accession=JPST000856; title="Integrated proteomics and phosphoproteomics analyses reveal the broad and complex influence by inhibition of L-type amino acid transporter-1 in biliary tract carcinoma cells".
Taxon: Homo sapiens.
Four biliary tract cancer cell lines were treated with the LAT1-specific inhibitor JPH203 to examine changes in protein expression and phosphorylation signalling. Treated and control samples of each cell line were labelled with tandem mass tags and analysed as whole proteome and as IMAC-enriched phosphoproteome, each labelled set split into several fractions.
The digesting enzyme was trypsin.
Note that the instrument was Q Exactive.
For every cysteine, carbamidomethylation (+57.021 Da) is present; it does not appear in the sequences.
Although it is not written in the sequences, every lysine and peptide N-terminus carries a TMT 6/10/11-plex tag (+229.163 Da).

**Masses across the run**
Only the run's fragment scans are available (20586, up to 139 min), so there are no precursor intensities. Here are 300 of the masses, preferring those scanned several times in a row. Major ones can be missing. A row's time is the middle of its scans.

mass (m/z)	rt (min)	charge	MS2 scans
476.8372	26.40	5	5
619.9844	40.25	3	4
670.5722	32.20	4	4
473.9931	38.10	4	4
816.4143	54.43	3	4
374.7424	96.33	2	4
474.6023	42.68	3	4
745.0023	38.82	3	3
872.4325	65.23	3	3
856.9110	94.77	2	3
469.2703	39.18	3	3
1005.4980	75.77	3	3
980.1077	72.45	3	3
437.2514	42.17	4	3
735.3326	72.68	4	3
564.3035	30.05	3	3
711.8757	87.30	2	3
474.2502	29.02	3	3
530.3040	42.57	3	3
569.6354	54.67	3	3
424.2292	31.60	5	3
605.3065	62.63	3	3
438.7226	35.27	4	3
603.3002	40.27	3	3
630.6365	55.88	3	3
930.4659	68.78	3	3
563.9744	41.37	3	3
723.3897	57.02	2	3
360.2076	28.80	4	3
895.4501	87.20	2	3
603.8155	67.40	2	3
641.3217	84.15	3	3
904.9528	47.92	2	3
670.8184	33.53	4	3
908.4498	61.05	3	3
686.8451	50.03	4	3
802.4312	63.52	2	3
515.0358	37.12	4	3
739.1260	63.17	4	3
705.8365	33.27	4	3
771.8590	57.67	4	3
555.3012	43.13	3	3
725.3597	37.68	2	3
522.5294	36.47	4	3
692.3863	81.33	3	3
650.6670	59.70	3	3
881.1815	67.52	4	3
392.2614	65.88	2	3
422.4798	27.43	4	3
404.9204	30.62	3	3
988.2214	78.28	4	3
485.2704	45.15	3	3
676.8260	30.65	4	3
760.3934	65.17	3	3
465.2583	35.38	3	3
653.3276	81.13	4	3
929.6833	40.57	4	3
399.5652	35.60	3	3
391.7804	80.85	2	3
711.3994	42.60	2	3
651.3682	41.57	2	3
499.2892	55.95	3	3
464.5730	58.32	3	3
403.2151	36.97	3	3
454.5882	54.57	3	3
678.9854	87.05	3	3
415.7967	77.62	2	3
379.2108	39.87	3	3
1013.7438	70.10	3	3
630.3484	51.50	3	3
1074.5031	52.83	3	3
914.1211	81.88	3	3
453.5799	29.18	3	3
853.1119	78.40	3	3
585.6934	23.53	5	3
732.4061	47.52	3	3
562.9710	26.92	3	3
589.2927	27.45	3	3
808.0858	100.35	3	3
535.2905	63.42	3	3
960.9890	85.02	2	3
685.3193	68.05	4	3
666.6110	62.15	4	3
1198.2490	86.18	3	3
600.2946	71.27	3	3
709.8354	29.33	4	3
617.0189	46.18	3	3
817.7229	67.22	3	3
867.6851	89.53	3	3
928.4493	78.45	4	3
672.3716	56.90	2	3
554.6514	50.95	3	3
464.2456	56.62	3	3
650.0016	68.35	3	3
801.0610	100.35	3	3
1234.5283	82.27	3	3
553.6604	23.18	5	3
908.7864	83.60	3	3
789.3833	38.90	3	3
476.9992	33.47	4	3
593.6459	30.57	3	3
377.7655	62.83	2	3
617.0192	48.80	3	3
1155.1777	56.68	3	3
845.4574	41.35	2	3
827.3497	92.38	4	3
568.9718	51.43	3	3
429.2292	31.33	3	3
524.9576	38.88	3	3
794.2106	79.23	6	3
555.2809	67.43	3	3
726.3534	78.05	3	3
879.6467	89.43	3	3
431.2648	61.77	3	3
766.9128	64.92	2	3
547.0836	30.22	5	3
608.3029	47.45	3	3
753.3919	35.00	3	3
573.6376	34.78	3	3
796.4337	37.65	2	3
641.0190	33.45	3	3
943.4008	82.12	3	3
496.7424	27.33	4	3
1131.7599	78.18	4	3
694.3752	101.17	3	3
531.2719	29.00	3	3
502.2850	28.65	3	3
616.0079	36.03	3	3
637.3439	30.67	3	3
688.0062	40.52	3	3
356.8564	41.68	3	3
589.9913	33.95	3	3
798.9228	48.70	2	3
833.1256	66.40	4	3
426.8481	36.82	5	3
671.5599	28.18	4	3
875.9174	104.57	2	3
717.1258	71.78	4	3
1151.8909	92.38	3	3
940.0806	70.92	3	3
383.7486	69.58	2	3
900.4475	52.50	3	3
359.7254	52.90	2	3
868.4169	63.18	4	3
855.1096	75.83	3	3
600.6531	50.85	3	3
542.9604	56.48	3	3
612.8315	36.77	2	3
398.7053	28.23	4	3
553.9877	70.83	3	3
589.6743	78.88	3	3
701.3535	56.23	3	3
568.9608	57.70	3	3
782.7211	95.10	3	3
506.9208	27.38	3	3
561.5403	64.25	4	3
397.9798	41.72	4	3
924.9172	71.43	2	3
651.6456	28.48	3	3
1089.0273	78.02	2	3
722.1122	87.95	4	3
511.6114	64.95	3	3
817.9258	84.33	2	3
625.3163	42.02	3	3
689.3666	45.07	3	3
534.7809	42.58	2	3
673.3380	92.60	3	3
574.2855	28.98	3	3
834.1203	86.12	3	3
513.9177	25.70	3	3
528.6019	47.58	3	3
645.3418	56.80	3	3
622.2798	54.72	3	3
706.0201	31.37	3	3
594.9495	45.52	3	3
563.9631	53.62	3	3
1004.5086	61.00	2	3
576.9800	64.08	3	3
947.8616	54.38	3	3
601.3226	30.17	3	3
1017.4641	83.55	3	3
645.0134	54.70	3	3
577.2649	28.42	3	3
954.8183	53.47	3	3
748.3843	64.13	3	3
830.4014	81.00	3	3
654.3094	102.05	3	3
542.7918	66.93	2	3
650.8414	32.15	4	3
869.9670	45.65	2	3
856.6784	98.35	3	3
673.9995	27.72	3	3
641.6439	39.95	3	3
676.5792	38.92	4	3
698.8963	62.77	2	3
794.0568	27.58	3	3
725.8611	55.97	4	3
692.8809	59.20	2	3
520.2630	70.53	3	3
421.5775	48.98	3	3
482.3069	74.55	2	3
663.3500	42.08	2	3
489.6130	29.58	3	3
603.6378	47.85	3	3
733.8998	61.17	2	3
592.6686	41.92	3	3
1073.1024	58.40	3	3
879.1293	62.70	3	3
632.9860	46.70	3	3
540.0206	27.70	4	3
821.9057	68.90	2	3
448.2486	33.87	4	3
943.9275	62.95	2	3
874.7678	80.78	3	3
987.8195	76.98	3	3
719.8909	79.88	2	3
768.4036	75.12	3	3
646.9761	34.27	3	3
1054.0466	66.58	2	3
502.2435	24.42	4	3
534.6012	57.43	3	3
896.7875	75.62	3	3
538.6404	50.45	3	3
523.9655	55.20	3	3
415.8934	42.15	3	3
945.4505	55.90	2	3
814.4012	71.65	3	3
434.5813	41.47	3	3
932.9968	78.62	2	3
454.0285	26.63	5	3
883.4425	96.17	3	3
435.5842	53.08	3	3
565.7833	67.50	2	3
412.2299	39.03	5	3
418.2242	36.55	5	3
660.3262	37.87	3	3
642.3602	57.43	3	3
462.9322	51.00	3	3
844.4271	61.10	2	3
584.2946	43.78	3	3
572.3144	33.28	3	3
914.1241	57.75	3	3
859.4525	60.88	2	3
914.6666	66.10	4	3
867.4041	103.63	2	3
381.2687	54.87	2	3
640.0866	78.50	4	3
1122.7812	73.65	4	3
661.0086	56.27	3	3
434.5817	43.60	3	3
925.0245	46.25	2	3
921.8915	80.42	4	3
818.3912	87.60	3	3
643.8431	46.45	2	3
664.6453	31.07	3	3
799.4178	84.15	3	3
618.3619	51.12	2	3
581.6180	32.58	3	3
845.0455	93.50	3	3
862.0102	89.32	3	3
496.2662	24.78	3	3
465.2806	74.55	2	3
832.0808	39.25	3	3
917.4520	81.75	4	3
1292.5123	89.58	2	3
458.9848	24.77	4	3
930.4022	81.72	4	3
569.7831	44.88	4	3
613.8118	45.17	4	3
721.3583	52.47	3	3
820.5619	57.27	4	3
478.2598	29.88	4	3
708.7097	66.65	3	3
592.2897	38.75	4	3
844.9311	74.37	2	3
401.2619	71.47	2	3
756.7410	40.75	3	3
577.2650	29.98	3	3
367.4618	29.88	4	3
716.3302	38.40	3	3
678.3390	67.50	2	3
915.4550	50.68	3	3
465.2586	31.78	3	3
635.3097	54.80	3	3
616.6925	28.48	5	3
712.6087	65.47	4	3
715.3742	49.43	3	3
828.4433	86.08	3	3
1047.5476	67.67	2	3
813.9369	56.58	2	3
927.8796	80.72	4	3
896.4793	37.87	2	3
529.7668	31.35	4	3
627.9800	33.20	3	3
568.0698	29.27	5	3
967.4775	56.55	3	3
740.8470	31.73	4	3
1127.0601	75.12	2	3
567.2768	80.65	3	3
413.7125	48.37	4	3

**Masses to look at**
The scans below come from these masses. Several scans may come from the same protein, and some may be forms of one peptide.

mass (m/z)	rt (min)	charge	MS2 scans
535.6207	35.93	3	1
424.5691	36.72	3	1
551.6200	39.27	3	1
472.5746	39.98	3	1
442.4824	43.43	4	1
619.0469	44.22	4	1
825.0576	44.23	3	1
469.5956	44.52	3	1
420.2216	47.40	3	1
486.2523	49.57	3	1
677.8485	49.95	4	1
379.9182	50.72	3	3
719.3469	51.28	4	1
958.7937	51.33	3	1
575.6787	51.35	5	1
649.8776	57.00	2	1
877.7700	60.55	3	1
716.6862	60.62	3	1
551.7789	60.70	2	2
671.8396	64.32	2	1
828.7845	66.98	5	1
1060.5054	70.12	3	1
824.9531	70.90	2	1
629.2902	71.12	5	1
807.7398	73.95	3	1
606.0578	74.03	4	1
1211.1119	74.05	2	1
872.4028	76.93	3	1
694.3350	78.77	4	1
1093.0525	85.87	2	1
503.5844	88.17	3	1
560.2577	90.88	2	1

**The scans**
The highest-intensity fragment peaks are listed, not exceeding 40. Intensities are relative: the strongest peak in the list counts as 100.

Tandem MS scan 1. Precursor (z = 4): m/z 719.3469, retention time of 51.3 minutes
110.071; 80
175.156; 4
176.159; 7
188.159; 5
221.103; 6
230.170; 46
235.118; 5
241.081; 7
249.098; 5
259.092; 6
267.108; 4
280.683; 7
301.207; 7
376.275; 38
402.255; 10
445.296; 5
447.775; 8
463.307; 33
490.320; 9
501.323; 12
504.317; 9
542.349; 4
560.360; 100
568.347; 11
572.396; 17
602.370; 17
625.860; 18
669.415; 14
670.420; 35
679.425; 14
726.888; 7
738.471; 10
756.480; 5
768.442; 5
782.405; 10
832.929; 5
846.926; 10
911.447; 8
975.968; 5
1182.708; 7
Fragment matches:
110.071 → imm. H
230.170 → whole tag
235.118 → internal HP
241.081 → internal EE-H2O
249.098 → internal EH-H2O
259.092 → internal EE
267.108 → internal EH
280.683 → y3^2+
376.275 → y1
445.296 → y2-H2O
447.775 → b4^2+
463.307 → y2
504.317 → b5^2+
542.349 → y3-H2O
560.360 → y3
568.347 → b6^2+
625.860 → b7^2+
782.405 → b10-H3PO4^2+
846.926 → b11-H3PO4^2+
911.447 → b12-H3PO4^2+
975.968 → b13-H3PO4^2+
Proposed peptides:
#1 SKYGLQDS[+79.9663]DEEEEEHPSK	high

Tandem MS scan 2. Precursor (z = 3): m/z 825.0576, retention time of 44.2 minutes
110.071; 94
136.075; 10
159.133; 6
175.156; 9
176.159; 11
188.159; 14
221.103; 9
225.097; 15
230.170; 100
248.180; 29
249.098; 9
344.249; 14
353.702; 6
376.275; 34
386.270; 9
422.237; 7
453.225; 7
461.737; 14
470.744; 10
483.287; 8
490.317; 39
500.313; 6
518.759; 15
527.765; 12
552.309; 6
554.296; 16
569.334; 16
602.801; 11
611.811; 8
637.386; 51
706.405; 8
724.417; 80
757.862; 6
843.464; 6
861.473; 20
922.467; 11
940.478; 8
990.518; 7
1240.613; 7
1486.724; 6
Fragment matches:
110.071 → imm. H
136.075 → imm. Y
225.097 → internal HS
230.170 → whole tag
353.702 → b4-H3PO4^2+
376.275 → y1
386.270 → b1
422.237 → y5-H2O^2+
461.737 → b6-H3PO4^2+
483.287 → b2-NH3
490.317 → y2
500.313 → b2
518.759 → b7-H3PO4^2+
569.334 → b3-H3PO4
611.811 → b9-H3PO4^2+
637.386 → y3
706.405 → y4-H2O
724.417 → y4
757.862 → b11-H3PO4^2+
843.464 → y5-H2O
861.473 → y5
922.467 → b6-H3PO4
990.518 → y6
1240.613 → y8
Proposed peptides:
#1 RNS[+79.9663]HTDNVSYEHSFNK	fairly high

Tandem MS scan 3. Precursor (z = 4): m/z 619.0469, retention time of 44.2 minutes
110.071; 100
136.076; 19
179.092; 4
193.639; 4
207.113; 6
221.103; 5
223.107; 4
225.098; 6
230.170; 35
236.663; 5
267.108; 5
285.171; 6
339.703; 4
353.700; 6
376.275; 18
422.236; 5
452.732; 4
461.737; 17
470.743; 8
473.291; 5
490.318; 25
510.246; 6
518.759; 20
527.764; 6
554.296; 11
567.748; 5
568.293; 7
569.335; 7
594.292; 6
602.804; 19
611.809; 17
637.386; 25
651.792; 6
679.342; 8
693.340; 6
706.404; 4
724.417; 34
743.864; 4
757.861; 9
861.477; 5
Same neutral mass as scan 2, in a different charge state and at about the same time. The peaks in common include that scan's y1, y2, y3, y4 and y5.
Fragment matches:
110.071 → imm. H
136.076 → imm. Y
193.639 → b1^2+
225.098 → internal HS
230.170 → whole tag
267.108 → internal EH
285.171 → b3-H3PO4^2+
353.700 → b4-H3PO4^2+
376.275 → y1
422.236 → y5-H2O^2+
461.737 → b6-H3PO4^2+
473.291 → y2-NH3
490.318 → y2
518.759 → b7-H3PO4^2+
567.748 → b7^2+
568.293 → b8-H3PO4^2+
569.335 → b3-H3PO4
611.809 → b9-H3PO4^2+
637.386 → y3
651.792 → b9-H2O^2+
693.340 → b10-H3PO4^2+
706.404 → y4-H2O
724.417 → y4
757.861 → b11-H3PO4^2+
861.477 → y5
Proposed peptides:
#1 RNS[+79.9663]HTDNVSYEHSFNK	high

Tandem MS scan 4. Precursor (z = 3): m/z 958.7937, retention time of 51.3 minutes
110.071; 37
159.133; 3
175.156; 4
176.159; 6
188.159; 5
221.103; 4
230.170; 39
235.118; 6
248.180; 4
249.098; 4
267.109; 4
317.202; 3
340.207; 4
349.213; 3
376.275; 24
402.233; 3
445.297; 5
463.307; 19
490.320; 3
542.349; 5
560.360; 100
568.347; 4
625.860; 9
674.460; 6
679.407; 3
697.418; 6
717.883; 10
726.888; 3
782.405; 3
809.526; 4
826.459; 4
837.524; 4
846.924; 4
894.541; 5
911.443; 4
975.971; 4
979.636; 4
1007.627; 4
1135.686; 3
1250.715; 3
Same neutral mass as scan 1, in a different charge state and at about the same time. The peaks in common include that scan's b6^2+, b7^2+, y1, y2 and y3.
Fragment matches:
110.071 → imm. H
230.170 → whole tag
235.118 → internal HP
249.098 → internal EH-H2O
267.109 → internal EH
317.202 → b1
340.207 → y4-H2O^2+
349.213 → y4^2+
376.275 → y1
445.297 → y2-H2O
463.307 → y2
542.349 → y3-H2O
560.360 → y3
568.347 → b6^2+
625.860 → b7^2+
674.460 → b2
679.407 → y4-H2O
697.418 → y4
717.883 → b9-H3PO4^2+
782.405 → b10-H3PO4^2+
809.526 → a3
826.459 → y5
837.524 → b3
846.924 → b11-H3PO4^2+
894.541 → b4
911.443 → b12-H3PO4^2+
975.971 → b13-H3PO4^2+
979.636 → a5
1007.627 → b5
1135.686 → b6
1250.715 → b7
Proposed peptides:
#1 SKYGLQDS[+79.9663]DEEEEEHPSK	high

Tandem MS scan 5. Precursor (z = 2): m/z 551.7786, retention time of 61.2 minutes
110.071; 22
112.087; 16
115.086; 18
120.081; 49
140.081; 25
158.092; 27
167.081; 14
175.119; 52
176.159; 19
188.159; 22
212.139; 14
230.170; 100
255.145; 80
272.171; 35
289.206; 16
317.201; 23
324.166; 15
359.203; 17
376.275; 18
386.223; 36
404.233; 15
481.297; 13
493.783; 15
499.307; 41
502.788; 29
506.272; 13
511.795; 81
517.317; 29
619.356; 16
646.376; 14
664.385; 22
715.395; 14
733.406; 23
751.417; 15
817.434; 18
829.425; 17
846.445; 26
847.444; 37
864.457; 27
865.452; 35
Fragment matches:
112.087 → imm. R-NH3
120.081 → imm. F
158.092 → y1-NH3
175.119 → y1
230.170 → whole tag
255.145 → y2-NH3
272.171 → y2
289.206 → a1
317.201 → b1
359.203 → y3
386.223 → b2-H3PO4
499.307 → b3-H3PO4
502.788 → p-H3PO4^2+
506.272 → y4
619.356 → y5
646.376 → b4-H3PO4
733.406 → b5-H3PO4
Proposed peptides:
#1 SS[+79.9663]LFSPR	fairly high

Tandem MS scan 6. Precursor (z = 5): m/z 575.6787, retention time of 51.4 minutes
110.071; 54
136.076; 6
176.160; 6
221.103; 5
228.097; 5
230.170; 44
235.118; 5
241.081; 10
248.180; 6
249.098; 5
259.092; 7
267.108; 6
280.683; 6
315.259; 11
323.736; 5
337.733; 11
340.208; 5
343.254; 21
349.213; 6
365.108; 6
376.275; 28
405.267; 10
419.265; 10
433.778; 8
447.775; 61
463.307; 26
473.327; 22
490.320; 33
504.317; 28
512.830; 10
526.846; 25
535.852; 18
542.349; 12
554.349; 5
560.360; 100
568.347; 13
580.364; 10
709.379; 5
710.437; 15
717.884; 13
Same neutral mass as scan 1, in a different charge state and at about the same time. Shared peaks include that scan's b4^2+, b5^2+, b6^2+, y1, y2, y3 and y3^2+.
Fragment matches:
110.071 → imm. H
136.076 → imm. Y
230.170 → whole tag
235.118 → internal HP
241.081 → internal EE-H2O
249.098 → internal EH-H2O
259.092 → internal EE
267.108 → internal EH
280.683 → y3^2+
337.733 → b2^2+
340.208 → y4-H2O^2+
349.213 → y4^2+
376.275 → y1
419.265 → b3^2+
447.775 → b4^2+
463.307 → y2
504.317 → b5^2+
542.349 → y3-H2O
560.360 → y3
568.347 → b6^2+
717.884 → b9-H3PO4^2+
Proposed peptides:
#1 SKYGLQDS[+79.9663]DEEEEEHPSK	high

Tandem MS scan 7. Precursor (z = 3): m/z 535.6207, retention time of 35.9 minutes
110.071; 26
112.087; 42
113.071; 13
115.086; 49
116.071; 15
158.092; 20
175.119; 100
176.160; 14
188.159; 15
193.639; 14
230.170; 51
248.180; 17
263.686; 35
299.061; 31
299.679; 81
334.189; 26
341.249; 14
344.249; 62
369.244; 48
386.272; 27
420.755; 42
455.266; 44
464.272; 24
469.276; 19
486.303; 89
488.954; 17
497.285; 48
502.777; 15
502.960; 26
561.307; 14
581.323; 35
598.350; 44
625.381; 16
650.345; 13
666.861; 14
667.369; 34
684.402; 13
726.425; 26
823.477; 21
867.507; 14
Fragment matches:
112.087 → imm. R-NH3
158.092 → y1-NH3
175.119 → y1
193.639 → b1^2+
230.170 → whole tag
299.679 → b3^2+
334.189 → b4-H3PO4^2+
386.272 → b1
420.755 → y7^2+
455.266 → y8-H3PO4^2+
469.276 → y4-NH3
486.303 → y4
502.960 → p-H3PO4^3+
561.307 → y10-H3PO4^2+
581.323 → b3-NH3
598.350 → b3
625.381 → y5-NH3
667.369 → b4-H3PO4
726.425 → y6-NH3
823.477 → y7-NH3
Proposed peptides:
#1 RPDS[+79.9663]PTRPTLR	high

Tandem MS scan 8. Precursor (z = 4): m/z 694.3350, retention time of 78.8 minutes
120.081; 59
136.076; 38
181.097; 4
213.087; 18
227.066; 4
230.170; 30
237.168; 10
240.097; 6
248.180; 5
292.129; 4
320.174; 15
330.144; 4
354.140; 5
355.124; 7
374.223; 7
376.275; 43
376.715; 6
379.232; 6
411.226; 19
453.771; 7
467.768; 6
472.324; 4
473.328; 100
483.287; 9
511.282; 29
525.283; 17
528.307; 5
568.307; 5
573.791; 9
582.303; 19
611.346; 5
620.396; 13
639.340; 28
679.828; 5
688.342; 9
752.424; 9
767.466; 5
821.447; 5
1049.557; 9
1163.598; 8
Fragment matches:
120.081 → imm. F
136.076 → imm. Y
213.087 → internal PD
230.170 → whole tag
237.168 → y2^2+
292.129 → internal YQ
320.174 → b4^2+
374.223 → b2
376.275 → y1
376.715 → b5^2+
411.226 → b6-H3PO4^2+
467.768 → b7-H3PO4^2+
473.328 → y2
483.287 → a3
511.282 → b3
525.283 → b8-H3PO4^2+
582.303 → b9-H3PO4^2+
611.346 → a4
620.396 → y3
639.340 → b4
688.342 → b11-H3PO4^2+
752.424 → b5
767.466 → y4
821.447 → b6-H3PO4
1049.557 → b8-H3PO4
1163.598 → b9-H3PO4
Proposed peptides:
#1 GSHQIS[+79.9663]LDNPDYQQDFFPK	high

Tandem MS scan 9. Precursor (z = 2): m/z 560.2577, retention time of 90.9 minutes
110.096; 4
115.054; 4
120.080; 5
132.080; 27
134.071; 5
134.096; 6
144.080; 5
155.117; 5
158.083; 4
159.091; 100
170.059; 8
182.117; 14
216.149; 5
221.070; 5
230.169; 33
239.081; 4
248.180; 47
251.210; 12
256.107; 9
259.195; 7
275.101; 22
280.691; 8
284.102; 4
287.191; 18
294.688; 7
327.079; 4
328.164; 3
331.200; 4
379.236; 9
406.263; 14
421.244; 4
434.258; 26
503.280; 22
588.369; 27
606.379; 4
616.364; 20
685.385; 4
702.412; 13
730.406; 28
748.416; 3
Fragment matches:
120.080 → imm. F
159.091 → imm. W
230.169 → whole tag
259.195 → a1
287.191 → b1
406.263 → a2
434.258 → b2
503.280 → b3-H3PO4
616.364 → b4-H3PO4
730.406 → b5-H3PO4
Proposed peptides:
#1 GFS[+79.9663]LNWS	fairly high

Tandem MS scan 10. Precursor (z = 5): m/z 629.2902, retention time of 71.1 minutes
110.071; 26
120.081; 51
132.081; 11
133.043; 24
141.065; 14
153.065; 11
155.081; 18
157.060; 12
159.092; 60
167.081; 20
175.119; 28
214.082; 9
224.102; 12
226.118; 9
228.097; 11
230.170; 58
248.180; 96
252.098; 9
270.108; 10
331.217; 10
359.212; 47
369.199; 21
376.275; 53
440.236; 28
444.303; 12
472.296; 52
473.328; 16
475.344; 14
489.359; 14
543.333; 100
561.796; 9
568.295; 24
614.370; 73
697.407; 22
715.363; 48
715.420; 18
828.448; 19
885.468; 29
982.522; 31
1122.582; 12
Fragment matches:
110.071 → imm. H
120.081 → imm. F
133.043 → imm. C(cam)
155.081 → internal PG
159.092 → imm. W
175.119 → y1
230.170 → whole tag
331.217 → a1
359.212 → b1
369.199 → y3
440.236 → y4
444.303 → a2
472.296 → b2
543.333 → b3
561.796 → y11-H3PO4^2+
568.295 → y5
614.370 → b4
697.407 → b5-H2O
715.363 → y6
715.420 → b5
828.448 → y7
885.468 → y8
982.522 → y9
1122.582 → y11-H3PO4
Proposed peptides:
#1 EIAATCSGTEWGQSSGAAS[+79.9663]PGLFQAGHR	fairly high

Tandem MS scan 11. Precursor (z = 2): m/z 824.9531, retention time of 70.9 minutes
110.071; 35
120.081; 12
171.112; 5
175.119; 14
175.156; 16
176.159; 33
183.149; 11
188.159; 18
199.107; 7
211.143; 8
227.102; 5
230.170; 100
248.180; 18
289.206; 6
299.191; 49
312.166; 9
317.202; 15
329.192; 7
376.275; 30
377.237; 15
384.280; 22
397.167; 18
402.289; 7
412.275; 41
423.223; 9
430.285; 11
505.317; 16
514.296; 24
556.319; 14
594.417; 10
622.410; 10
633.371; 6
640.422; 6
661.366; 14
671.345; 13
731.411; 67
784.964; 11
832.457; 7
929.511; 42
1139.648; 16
Fragment matches:
230.170 → whole tag
376.275 → y1
397.167 → b1
412.275 → b2-H3PO4
505.317 → y2
622.410 → b4-H3PO4
731.411 → y4
832.457 → y5
929.511 → y6
1139.648 → y8
Proposed peptides:
#1 S[+79.9663]LPLPTPEEK	high

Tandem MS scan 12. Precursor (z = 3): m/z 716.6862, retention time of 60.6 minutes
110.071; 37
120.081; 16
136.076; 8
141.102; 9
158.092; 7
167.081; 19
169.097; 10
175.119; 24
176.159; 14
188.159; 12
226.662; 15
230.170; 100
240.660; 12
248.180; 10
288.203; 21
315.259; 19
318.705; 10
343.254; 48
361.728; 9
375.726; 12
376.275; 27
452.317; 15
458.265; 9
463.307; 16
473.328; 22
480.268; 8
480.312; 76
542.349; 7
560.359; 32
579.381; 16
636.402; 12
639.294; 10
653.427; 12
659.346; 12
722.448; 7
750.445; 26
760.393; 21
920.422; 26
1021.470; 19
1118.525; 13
Fragment matches:
110.071 → imm. H
158.092 → y1-NH3
175.119 → y1
230.170 → whole tag
240.660 → b2^2+
288.203 → y2
315.259 → a1
318.705 → b4^2+
343.254 → b1
375.726 → b5^2+
452.317 → a2
480.312 → b2
579.381 → b3
636.402 → b4
659.346 → y5
722.448 → a5
750.445 → b5
760.393 → y6
920.422 → y7
1021.470 → y8
1118.525 → y9
Proposed peptides:
#1 LHVGNIS[+79.9663]PTCTNQELR	high

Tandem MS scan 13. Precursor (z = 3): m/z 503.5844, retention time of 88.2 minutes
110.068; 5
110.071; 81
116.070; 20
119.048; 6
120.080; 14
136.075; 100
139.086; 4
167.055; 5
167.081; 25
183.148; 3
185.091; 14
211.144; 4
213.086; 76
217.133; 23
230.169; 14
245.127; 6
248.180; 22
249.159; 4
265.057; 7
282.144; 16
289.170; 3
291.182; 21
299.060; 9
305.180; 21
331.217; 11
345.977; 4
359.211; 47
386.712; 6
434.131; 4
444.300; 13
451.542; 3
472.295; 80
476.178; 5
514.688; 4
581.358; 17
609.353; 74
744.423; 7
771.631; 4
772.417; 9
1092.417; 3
Fragment matches:
110.071 → imm. H
116.070 → y1
120.080 → imm. F
136.075 → imm. Y
183.148 → internal LP-CO
185.091 → y2-H3PO4
211.144 → internal LP
217.133 → internal PF-CO
230.169 → whole tag
245.127 → internal PF
265.057 → y2-H2O
282.144 → y3-H3PO4
305.180 → b3^2+
331.217 → a1
359.211 → b1
386.712 → b4^2+
444.300 → a2
472.295 → b2
581.358 → a3
609.353 → b3
744.423 → a4
772.417 → b4
Proposed peptides:
#1 ELHYLPFPS[+79.9663]P	high

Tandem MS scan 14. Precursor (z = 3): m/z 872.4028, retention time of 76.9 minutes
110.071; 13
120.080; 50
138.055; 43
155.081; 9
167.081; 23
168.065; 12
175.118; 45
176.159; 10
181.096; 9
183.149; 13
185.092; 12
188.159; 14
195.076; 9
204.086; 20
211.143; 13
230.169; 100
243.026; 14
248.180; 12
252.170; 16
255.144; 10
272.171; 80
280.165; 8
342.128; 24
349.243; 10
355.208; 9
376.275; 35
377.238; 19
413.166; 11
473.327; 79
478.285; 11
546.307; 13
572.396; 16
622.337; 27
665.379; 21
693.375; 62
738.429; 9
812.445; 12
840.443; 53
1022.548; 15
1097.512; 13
Fragment matches:
120.080 → imm. F
167.081 → internal PS-H2O
175.118 → y1
185.092 → internal PS
230.169 → whole tag
255.144 → y2-NH3
272.171 → y2
349.243 → a1
355.208 → y3-H3PO4
377.238 → b1
478.285 → b2
622.337 → b4
665.379 → a5
693.375 → b5
812.445 → a6
840.443 → b6
1022.548 → b8-H3PO4
Proposed peptides:
#1 FTSGAFLS[+79.9663]PSVSVQECRT[+79.9663]PR	low
#2 FTSGAFLSPS[+79.9663]VSVQECRT[+79.9663]PR	very low
#3 FTSGAFLSPSVS[+79.9663]VQECRT[+79.9663]PR	very low
Positional isomers that this scan does not fully resolve.

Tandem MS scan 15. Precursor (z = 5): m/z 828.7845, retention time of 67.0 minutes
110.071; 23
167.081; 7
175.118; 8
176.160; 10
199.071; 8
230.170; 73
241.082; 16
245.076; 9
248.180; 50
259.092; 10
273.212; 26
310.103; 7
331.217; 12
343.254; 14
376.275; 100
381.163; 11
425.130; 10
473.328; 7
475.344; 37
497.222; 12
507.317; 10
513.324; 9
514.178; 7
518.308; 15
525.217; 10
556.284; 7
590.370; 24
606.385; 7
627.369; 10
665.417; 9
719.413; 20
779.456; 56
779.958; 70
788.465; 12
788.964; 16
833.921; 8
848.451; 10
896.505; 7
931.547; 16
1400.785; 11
Fragment matches: none
Proposed peptides: no confident match

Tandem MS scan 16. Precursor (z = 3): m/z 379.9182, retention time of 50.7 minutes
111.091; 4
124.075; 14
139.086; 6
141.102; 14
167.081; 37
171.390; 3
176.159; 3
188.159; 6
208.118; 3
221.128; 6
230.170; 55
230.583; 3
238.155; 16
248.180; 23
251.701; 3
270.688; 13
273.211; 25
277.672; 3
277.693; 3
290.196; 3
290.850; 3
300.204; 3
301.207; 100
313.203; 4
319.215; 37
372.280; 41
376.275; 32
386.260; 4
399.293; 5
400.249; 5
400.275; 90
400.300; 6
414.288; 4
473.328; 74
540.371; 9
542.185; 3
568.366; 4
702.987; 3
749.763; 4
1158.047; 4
Fragment matches:
230.170 → whole tag
273.211 → a1
301.207 → b1
376.275 → y1
473.328 → y2
540.371 → a4
568.366 → b4
Proposed peptides:
#1 APVAPPK	fairly high
#2 AVPAPPK	very low
The order of two neighbouring residues is in doubt.

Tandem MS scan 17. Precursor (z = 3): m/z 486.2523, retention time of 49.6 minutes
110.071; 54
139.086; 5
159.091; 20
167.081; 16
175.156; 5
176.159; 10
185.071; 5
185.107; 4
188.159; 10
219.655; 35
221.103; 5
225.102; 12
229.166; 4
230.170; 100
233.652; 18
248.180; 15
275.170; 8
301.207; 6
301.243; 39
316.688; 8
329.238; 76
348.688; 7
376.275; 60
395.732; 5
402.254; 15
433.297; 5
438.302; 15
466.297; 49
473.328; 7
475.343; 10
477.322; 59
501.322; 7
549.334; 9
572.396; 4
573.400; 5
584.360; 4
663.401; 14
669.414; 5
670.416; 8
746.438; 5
Fragment matches:
110.071 → imm. H
159.091 → imm. W
230.170 → whole tag
233.652 → b2^2+
301.243 → a1
329.238 → b1
348.688 → b4-H3PO4^2+
376.275 → y1
438.302 → a2
466.297 → b2
477.322 → y2
549.334 → b3-CH4SO
663.401 → y3
746.438 → y4-H3PO4
Proposed peptides:
#1 VHM[+15.9949]T[+79.9663]WTK	high

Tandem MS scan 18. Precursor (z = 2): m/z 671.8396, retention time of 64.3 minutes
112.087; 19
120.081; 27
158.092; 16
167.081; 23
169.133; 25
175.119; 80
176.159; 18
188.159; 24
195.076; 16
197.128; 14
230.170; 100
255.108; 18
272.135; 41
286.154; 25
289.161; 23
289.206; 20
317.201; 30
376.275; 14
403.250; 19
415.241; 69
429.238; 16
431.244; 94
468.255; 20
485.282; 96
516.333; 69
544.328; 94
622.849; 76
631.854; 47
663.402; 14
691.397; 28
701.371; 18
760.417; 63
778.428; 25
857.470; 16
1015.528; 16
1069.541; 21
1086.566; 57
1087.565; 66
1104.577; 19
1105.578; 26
Fragment matches:
112.087 → imm. R-NH3
120.081 → imm. F
158.092 → y1-NH3
169.133 → internal PV-CO
175.119 → y1
197.128 → internal PV
230.170 → whole tag
272.135 → y2-NH3
289.161 → y2
289.206 → a1
317.201 → b1
403.250 → a2
431.244 → b2
468.255 → y4-NH3
485.282 → y4
516.333 → a3
544.328 → b3
622.849 → p-H3PO4^2+
663.402 → a4
691.397 → b4
701.371 → y6-H3PO4
760.417 → b5-H3PO4
857.470 → b6-H3PO4
Proposed peptides:
#1 SNLFS[+79.9663]PVNR	high

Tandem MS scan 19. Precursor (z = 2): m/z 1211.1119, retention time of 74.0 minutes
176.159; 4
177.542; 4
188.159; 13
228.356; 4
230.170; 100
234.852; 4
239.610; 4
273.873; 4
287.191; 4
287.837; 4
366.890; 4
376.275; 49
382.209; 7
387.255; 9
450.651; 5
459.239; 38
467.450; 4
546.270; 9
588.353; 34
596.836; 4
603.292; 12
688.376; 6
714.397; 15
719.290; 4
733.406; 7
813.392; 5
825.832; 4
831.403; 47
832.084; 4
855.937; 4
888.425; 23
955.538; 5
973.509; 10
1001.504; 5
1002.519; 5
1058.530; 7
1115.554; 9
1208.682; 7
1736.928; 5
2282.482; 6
Fragment matches:
230.170 → whole tag
287.191 → b1
376.275 → y1
382.209 → internal PGVQ
459.239 → b3
546.270 → b4
588.353 → y3
603.292 → b5
714.397 → y5-H3PO4
813.392 → b7-H2O
831.403 → b7
888.425 → b8
955.538 → y7-H3PO4
973.509 → a9
1001.504 → b9
1058.530 → b10
1115.554 → b11
1208.682 → y10-H3PO4
Proposed peptides:
#1 GGDSGLDGLGGPGVQLGS[+79.9663]PDK	high

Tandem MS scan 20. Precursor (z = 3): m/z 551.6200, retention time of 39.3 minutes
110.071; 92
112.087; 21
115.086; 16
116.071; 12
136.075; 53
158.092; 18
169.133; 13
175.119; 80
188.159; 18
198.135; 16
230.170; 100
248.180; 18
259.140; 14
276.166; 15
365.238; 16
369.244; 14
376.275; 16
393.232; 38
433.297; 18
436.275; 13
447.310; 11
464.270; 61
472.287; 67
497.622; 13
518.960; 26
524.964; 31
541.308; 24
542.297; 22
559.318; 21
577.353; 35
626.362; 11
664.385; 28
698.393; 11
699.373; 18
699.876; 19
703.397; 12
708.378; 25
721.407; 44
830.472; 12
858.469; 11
Fragment matches:
110.071 → imm. H
112.087 → imm. R-NH3
136.075 → imm. Y
158.092 → y1-NH3
175.119 → y1
230.170 → whole tag
259.140 → y2-NH3
276.166 → y2
365.238 → a1
393.232 → b1
436.275 → a2
464.270 → b2
472.287 → y4
518.960 → p-H3PO4^3+
541.308 → y5-H3PO4
542.297 → b8-H3PO4^2+
577.353 → b3
664.385 → b4
703.397 → b5-H2O
721.407 → b5
830.472 → a6
858.469 → b6
Proposed peptides:
#1 YALSGHRS[+79.9663]PVTR	high

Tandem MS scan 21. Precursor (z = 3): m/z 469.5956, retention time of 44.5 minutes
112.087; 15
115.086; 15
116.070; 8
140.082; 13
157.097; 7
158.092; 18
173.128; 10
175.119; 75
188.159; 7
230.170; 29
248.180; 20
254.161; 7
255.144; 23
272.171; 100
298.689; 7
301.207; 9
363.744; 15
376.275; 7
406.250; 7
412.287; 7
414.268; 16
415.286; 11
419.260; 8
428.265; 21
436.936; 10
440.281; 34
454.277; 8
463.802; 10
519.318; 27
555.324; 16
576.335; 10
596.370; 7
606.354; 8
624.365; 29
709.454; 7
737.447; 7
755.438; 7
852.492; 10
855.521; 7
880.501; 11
Fragment matches:
112.087 → imm. R-NH3
158.092 → y1-NH3
175.119 → y1
230.170 → whole tag
254.161 → y2-H2O
255.144 → y2-NH3
272.171 → y2
301.207 → b1
419.260 → b6-H2O^2+
428.265 → b6^2+
436.936 → p-H3PO4^3+
440.281 → b2-NH3
454.277 → y4-H3PO4
519.318 → b8-H3PO4^2+
555.324 → y5-H3PO4
624.365 → b4-NH3
737.447 → b5-NH3
755.438 → y7-H3PO4
852.492 → y8-H3PO4
855.521 → b6
Proposed peptides:
#1 ARPSLTVT[+79.9663]PR	high

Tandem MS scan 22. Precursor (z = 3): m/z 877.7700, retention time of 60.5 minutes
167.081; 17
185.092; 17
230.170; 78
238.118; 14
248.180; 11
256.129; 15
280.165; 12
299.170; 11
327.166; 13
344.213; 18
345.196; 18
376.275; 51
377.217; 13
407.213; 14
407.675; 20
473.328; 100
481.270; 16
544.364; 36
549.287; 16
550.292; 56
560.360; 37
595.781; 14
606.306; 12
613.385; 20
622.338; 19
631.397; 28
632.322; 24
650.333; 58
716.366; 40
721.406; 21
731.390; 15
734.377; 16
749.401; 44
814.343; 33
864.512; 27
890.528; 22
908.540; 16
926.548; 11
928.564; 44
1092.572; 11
Fragment matches:
167.081 → internal PS-H2O
185.092 → internal PS
230.170 → whole tag
238.118 → internal PTG-H2O
256.129 → internal PTG
327.166 → internal PTGA
344.213 → b1
376.275 → y1
407.675 → b5-H2O^2+
473.328 → y2
481.270 → b2
550.292 → b3-H3PO4
560.360 → y3
613.385 → y4-H2O
631.397 → y4
734.377 → b5-H3PO4
814.343 → b5-H2O
928.564 → y7
Proposed peptides:
#1 NHS[+79.9663]PSPPVT[+79.9663]PTGAAPSLASPK	low
#2 NHS[+79.9663]PS[+79.9663]PPVTPTGAAPSLASPK	low
#3 NHS[+79.9663]PSPPVTPT[+79.9663]GAAPSLASPK	very low
#4 NHSPS[+79.9663]PPVT[+79.9663]PTGAAPSLASPK	very low
Positional isomers that this scan does not fully resolve.

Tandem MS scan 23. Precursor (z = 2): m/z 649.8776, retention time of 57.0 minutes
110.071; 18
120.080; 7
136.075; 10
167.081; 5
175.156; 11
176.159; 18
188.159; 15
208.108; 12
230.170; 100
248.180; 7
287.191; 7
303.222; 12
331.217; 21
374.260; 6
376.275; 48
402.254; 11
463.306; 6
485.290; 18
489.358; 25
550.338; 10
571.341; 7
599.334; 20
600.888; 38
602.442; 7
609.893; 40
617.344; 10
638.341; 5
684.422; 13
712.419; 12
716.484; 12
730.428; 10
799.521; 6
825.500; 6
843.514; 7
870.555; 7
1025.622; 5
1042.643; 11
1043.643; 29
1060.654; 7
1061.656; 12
Fragment matches:
230.170 → whole tag
303.222 → a1
331.217 → b1
374.260 → a2
376.275 → y1
402.254 → b2
485.290 → b3-H3PO4
489.358 → y2
599.334 → b4-H3PO4
600.888 → p-H3PO4^2+
602.442 → y3
712.419 → b5-H3PO4
716.484 → y4
799.521 → y5-H3PO4
825.500 → b6-H3PO4
870.555 → y6-H3PO4
Proposed peptides:
#1 TAT[+79.9663]NIIK	fairly high
#2 TAT[+79.9663]NLLK	very low
The sequence fits with Ile and with Leu.

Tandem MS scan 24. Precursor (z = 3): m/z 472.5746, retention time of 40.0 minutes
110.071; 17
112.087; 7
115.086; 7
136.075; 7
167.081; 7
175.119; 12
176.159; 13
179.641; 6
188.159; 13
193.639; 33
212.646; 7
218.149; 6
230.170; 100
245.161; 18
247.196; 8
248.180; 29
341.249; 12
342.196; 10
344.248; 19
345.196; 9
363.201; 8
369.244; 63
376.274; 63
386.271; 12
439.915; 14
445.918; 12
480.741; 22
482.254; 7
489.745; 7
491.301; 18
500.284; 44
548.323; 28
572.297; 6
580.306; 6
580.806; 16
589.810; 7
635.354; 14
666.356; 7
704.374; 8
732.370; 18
Fragment matches:
112.087 → imm. R-NH3
193.639 → b1^2+
230.170 → whole tag
342.196 → b4-H3PO4^2+
376.274 → y1
386.271 → b1
439.915 → p-H3PO4^3+
491.301 → y2
500.284 → b2-NH3
548.323 → y3
635.354 → y4
704.374 → y5-H3PO4
Proposed peptides:
#1 RMPS[+79.9663]SGDK	high

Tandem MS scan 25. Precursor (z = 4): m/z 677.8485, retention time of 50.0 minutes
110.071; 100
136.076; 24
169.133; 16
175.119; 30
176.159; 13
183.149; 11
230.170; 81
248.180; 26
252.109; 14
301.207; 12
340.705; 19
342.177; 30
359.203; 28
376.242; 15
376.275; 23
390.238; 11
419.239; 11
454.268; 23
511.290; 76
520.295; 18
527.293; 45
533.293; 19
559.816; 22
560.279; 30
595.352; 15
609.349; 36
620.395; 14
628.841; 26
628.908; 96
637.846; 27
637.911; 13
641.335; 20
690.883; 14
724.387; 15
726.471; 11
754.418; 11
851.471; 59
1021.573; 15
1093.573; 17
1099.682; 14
Fragment matches:
110.071 → imm. H
136.076 → imm. Y
175.119 → y1
230.170 → whole tag
252.109 → internal HN
340.705 → b5-H3PO4^2+
342.177 → y3-NH3
359.203 → y3
390.238 → b6-H3PO4^2+
454.268 → b7-H3PO4^2+
511.290 → b8-H3PO4^2+
527.293 → y5
559.816 → b9-H3PO4^2+
560.279 → b8^2+
609.349 → b10-H3PO4^2+
641.335 → y6
690.883 → b11-H3PO4^2+
754.418 → y7
851.471 → y8
1021.573 → b8-H3PO4
1093.573 → y10
Proposed peptides:
#1 RPAGS[+79.9663]VQNPVYHNQPLNPAPSR	high

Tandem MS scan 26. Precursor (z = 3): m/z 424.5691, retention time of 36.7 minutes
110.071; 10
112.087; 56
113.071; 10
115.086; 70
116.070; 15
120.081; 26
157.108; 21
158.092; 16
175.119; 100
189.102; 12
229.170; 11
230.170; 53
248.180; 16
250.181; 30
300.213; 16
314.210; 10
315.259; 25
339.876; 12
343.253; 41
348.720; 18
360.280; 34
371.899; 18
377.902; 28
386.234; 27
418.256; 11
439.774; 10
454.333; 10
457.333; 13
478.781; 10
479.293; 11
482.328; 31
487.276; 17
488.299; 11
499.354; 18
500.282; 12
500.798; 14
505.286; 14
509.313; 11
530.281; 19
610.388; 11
Fragment matches:
112.087 → imm. R-NH3
120.081 → imm. F
157.108 → y1-H2O
158.092 → y1-NH3
175.119 → y1
230.170 → whole tag
250.181 → b2^2+
314.210 → b3^2+
315.259 → a1
343.253 → b1
348.720 → b4-H3PO4^2+
482.328 → b2-NH3
499.354 → b2
610.388 → b3-NH3
Proposed peptides:
#1 LRQS[+79.9663]FRR	high

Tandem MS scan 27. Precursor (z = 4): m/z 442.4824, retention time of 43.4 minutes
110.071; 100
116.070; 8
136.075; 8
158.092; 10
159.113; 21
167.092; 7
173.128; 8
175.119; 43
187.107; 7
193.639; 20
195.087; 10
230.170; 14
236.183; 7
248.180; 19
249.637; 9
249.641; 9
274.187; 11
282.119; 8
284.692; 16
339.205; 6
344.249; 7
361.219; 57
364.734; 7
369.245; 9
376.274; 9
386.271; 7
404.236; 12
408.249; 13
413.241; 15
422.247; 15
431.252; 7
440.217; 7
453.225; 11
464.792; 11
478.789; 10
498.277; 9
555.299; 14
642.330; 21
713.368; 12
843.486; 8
Fragment matches:
110.071 → imm. H
158.092 → y1-NH3
159.113 → internal SV-CO
167.092 → internal GH-CO
175.119 → y1
187.107 → internal SV
193.639 → b1^2+
195.087 → internal GH
230.170 → whole tag
249.641 → y4^2+
274.187 → y2
282.119 → internal SGH
284.692 → b3-H3PO4^2+
361.219 → y3
386.271 → b1
422.247 → b6-H3PO4^2+
478.789 → b7-H3PO4^2+
498.277 → y4
555.299 → y5
642.330 → y6
713.368 → y7
843.486 → b6-H3PO4
Proposed peptides:
#1 RLS[+79.9663]STSLASGHSVR	fairly high
#2 RLSSTS[+79.9663]LASGHSVR	very low
#3 RLSS[+79.9663]TSLASGHSVR	very low
Positional isomers that this scan does not fully resolve.

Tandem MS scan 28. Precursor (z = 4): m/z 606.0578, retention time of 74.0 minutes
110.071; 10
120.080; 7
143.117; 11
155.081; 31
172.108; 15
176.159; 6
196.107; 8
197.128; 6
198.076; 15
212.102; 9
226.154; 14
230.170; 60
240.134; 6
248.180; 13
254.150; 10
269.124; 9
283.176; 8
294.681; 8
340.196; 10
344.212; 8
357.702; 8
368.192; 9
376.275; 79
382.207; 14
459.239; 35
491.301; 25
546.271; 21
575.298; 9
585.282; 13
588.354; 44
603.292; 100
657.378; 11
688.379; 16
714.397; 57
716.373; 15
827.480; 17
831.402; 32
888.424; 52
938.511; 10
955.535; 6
Same neutral mass as scan 19, in a different charge state and at about the same time. Shared peaks include that scan's b3, b4, b5, b7, b8, y1 and y3.
Fragment matches:
155.081 → internal GP
212.102 → internal GGP
230.170 → whole tag
254.150 → internal PGV
269.124 → internal GGPG
294.681 → y3^2+
344.212 → b2
357.702 → y5-H3PO4^2+
376.275 → y1
382.207 → internal PGVQ
459.239 → b3
491.301 → y2
546.271 → b4
575.298 → a5
585.282 → b5-H2O
588.354 → y3
603.292 → b5
657.378 → y4-H3PO4
688.379 → a6
714.397 → y5-H3PO4
716.373 → b6
827.480 → y6-H3PO4
831.402 → b7
888.424 → b8
955.535 → y7-H3PO4
Proposed peptides:
#1 GGDSGLDGLGGPGVQLGS[+79.9663]PDK	high

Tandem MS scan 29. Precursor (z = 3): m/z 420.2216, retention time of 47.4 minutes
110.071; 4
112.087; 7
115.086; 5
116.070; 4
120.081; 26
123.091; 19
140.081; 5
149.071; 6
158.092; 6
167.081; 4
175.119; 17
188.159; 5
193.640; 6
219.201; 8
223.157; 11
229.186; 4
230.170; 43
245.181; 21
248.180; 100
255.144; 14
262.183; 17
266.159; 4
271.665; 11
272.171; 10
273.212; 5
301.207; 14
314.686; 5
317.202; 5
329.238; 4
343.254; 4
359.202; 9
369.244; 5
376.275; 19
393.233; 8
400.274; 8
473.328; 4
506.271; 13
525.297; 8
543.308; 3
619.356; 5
Relative to scan 5, the neutral mass is about 156.10 Da heavier. The peaks in common include that scan's y1, y2, y3, y4 and y5.
Fragment matches:
112.087 → imm. R-NH3
120.081 → imm. F
158.092 → y1-NH3
175.119 → y1
193.640 → b1^2+
230.170 → whole tag
255.144 → y2-NH3
271.665 → b3-H3PO4^2+
272.171 → y2
359.202 → y3
506.271 → y4
619.356 → y5
Proposed peptides:
#1 RSS[+79.9663]LFSPR	medium
#2 RS[+79.9663]SLFSPR	very low
Positional isomers that this scan does not fully resolve.

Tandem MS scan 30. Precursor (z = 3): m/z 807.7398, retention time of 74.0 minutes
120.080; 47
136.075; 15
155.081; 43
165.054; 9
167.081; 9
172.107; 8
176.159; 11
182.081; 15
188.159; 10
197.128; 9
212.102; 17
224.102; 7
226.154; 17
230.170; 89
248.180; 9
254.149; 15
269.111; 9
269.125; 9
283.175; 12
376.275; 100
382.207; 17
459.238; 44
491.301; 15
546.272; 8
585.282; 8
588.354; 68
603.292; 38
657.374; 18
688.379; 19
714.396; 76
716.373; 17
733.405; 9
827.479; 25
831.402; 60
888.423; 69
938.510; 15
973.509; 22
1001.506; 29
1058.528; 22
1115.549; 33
The same neutral mass as scan 28, in a different charge state and at about the same time. Shared peaks include that scan's b4, b5, b6, b7, b8, y1, y2 and y3.
Fragment matches:
155.081 → internal GP
212.102 → internal GGP
230.170 → whole tag
254.149 → internal PGV
269.125 → internal GGPG
376.275 → y1
382.207 → internal PGVQ
459.238 → b3
491.301 → y2
546.272 → b4
585.282 → b5-H2O
588.354 → y3
603.292 → b5
657.374 → y4-H3PO4
688.379 → a6
714.396 → y5-H3PO4
716.373 → b6
827.479 → y6-H3PO4
831.402 → b7
888.423 → b8
973.509 → a9
1001.506 → b9
1058.528 → b10
1115.549 → b11
Proposed peptides:
#1 GGDSGLDGLGGPGVQLGS[+79.9663]PDK	high

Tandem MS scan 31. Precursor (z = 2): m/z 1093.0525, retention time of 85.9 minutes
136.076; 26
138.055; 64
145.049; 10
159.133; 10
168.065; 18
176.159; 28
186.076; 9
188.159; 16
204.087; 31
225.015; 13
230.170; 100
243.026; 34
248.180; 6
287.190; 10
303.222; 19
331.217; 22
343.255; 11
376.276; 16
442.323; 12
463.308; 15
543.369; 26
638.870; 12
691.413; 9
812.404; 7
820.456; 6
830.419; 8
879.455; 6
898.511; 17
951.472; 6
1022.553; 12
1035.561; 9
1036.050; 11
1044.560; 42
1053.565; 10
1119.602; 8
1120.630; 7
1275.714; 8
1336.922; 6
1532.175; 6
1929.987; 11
Fragment matches:
230.170 → whole tag
303.222 → a1
331.217 → b1
376.276 → y1
463.308 → y2
691.413 → y4
812.404 → b6-H3PO4
820.456 → y5
830.419 → y12-H3PO4^2+
1119.602 → y7
1275.714 → y8
Proposed peptides:
#1 TPS[+79.9663]EADRWLEEVSK	fairly high

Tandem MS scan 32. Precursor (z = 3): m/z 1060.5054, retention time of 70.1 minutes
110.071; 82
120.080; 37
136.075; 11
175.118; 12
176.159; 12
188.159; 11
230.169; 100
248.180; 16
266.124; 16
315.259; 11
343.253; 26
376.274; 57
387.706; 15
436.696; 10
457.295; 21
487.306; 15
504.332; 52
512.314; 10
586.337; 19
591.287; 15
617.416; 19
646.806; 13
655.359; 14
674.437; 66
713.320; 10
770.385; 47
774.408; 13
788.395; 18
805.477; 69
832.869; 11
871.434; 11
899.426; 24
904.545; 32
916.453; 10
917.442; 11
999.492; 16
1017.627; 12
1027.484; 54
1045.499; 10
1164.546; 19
Fragment matches:
110.071 → imm. H
230.169 → whole tag
266.124 → internal QH
315.259 → a1
343.253 → b1
376.274 → y1
457.295 → b2
487.306 → y2-NH3
504.332 → y2
586.337 → b3
617.416 → y3
646.806 → b9-H3PO4^2+
655.359 → b4-H3PO4
674.437 → y4
770.385 → b5-H3PO4
805.477 → y5
832.869 → b12-H3PO4^2+
899.426 → b6-H3PO4
904.545 → y6
1017.627 → y7
1027.484 → b7-H3PO4
1164.546 → b8-H3PO4
Proposed peptides:
#1 LNES[+79.9663]DEQHQENEGTNQLVMGIQK	high

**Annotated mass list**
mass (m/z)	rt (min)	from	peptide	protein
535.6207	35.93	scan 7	RPDS[+79.9663]PTRPTLR	MICAL3
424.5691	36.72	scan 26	LRQS[+79.9663]FRR	NUMB (or a close relative)
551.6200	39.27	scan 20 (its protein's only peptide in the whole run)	YALSGHRS[+79.9663]PVTR	PAFAH1B1 (rests on one peptide)
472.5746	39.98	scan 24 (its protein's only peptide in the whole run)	RMPS[+79.9663]SGDK	MACIR (rests on one peptide)
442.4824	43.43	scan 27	RLS[+79.9663]STSLASGHSVR (site uncertain)	PRKD2
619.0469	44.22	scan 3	RNS[+79.9663]HTDNVSYEHSFNK	ADGRG6
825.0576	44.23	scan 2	RNS[+79.9663]HTDNVSYEHSFNK	ADGRG6
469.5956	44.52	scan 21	ARPSLTVT[+79.9663]PR	HASPIN
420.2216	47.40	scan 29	RSS[+79.9663]LFSPR (site uncertain)	MICAL3
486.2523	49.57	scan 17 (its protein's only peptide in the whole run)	VHM[+15.9949]T[+79.9663]WTK	SLC12A6 (rests on one peptide)
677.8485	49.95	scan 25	RPAGS[+79.9663]VQNPVYHNQPLNPAPSR	EGFR
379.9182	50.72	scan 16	APVAPPK	TTN
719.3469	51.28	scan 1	SKYGLQDS[+79.9663]DEEEEEHPSK	NUP98
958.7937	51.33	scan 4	SKYGLQDS[+79.9663]DEEEEEHPSK	NUP98
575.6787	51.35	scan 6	SKYGLQDS[+79.9663]DEEEEEHPSK	NUP98
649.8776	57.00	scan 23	TAT[+79.9663]NIIK	ADGRG6 (or a close relative)
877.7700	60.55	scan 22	NHS[+79.9663]PSPPVT[+79.9663]PTGAAPSLASPK (site uncertain)	NHSL1 (or a close relative)
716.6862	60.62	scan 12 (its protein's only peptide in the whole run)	LHVGNIS[+79.9663]PTCTNQELR	RBM4B (rests on one peptide)
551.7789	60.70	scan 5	SS[+79.9663]LFSPR	MICAL3
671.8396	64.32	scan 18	SNLFS[+79.9663]PVNR	NUP98
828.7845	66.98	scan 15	not assigned	-
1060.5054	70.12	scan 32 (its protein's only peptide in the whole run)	LNES[+79.9663]DEQHQENEGTNQLVMGIQK	TAF7 (rests on one peptide)
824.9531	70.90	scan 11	S[+79.9663]LPLPTPEEK	NHSL1 (or a close relative)
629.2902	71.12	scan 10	EIAATCSGTEWGQSSGAAS[+79.9663]PGLFQAGHR	NUMB
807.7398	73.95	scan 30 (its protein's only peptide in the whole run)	GGDSGLDGLGGPGVQLGS[+79.9663]PDK	PYGO1 (rests on one peptide)
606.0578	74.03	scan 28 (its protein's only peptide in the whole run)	GGDSGLDGLGGPGVQLGS[+79.9663]PDK	PYGO1 (rests on one peptide)
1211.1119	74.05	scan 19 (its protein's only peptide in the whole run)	GGDSGLDGLGGPGVQLGS[+79.9663]PDK	PYGO1 (rests on one peptide)
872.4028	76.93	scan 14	FTSGAFLS[+79.9663]PSVSVQECRT[+79.9663]PR (site uncertain)	NUP98
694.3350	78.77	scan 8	GSHQIS[+79.9663]LDNPDYQQDFFPK	EGFR
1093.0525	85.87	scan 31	TPS[+79.9663]EADRWLEEVSK	NUMB
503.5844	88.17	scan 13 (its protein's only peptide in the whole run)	ELHYLPFPS[+79.9663]P	MREG (rests on one peptide)
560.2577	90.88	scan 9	GFS[+79.9663]LNWS	MICAL3

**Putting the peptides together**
- Scans 1, 4, 6, 14 and 18: 3 peptides of Nuclear pore complex protein Nup98-Nup96 (NUP98, P52948). These scans cover residues 608-616, 881-898 and 1053-1072 of its 1817 residues.
- Scans 2, 3 and 23: 2 peptides of Adhesion G-protein coupled receptor G6 (ADGRG6, Q86SQ4). These scans cover residues 1145-1151 and 1187-1202 of its 1221 residues. 1 of the peptides could also come from a close relative.
- Scans 5, 7, 9 and 29: 4 peptides of [F-actin]-monooxygenase MICAL3 (MICAL3, Q7RTP6). These scans cover residues 1646-1656, 1699-1706 and 1996-2002 of its 2002 residues.
- Scans 8 and 25: 2 peptides of Epidermal growth factor receptor (EGFR, P00533). These scans cover residues 1100-1121 and 1161-1179 of its 1210 residues.
- Scans 10, 26 and 31: 3 peptides of Protein numb homolog (NUMB, P49757). These scans cover residues 4-10, 407-434 and 436-449 of its 651 residues. 1 of the peptides could also come from a close relative.
- Scans 11 and 22: 2 peptides of Isoform 2 of NHS-like protein 1 (NHSL1, Q5SYE7-2). These scans cover residues 150-159 and 1380-1400 of its 1606 residues. Each could also come from a close relative.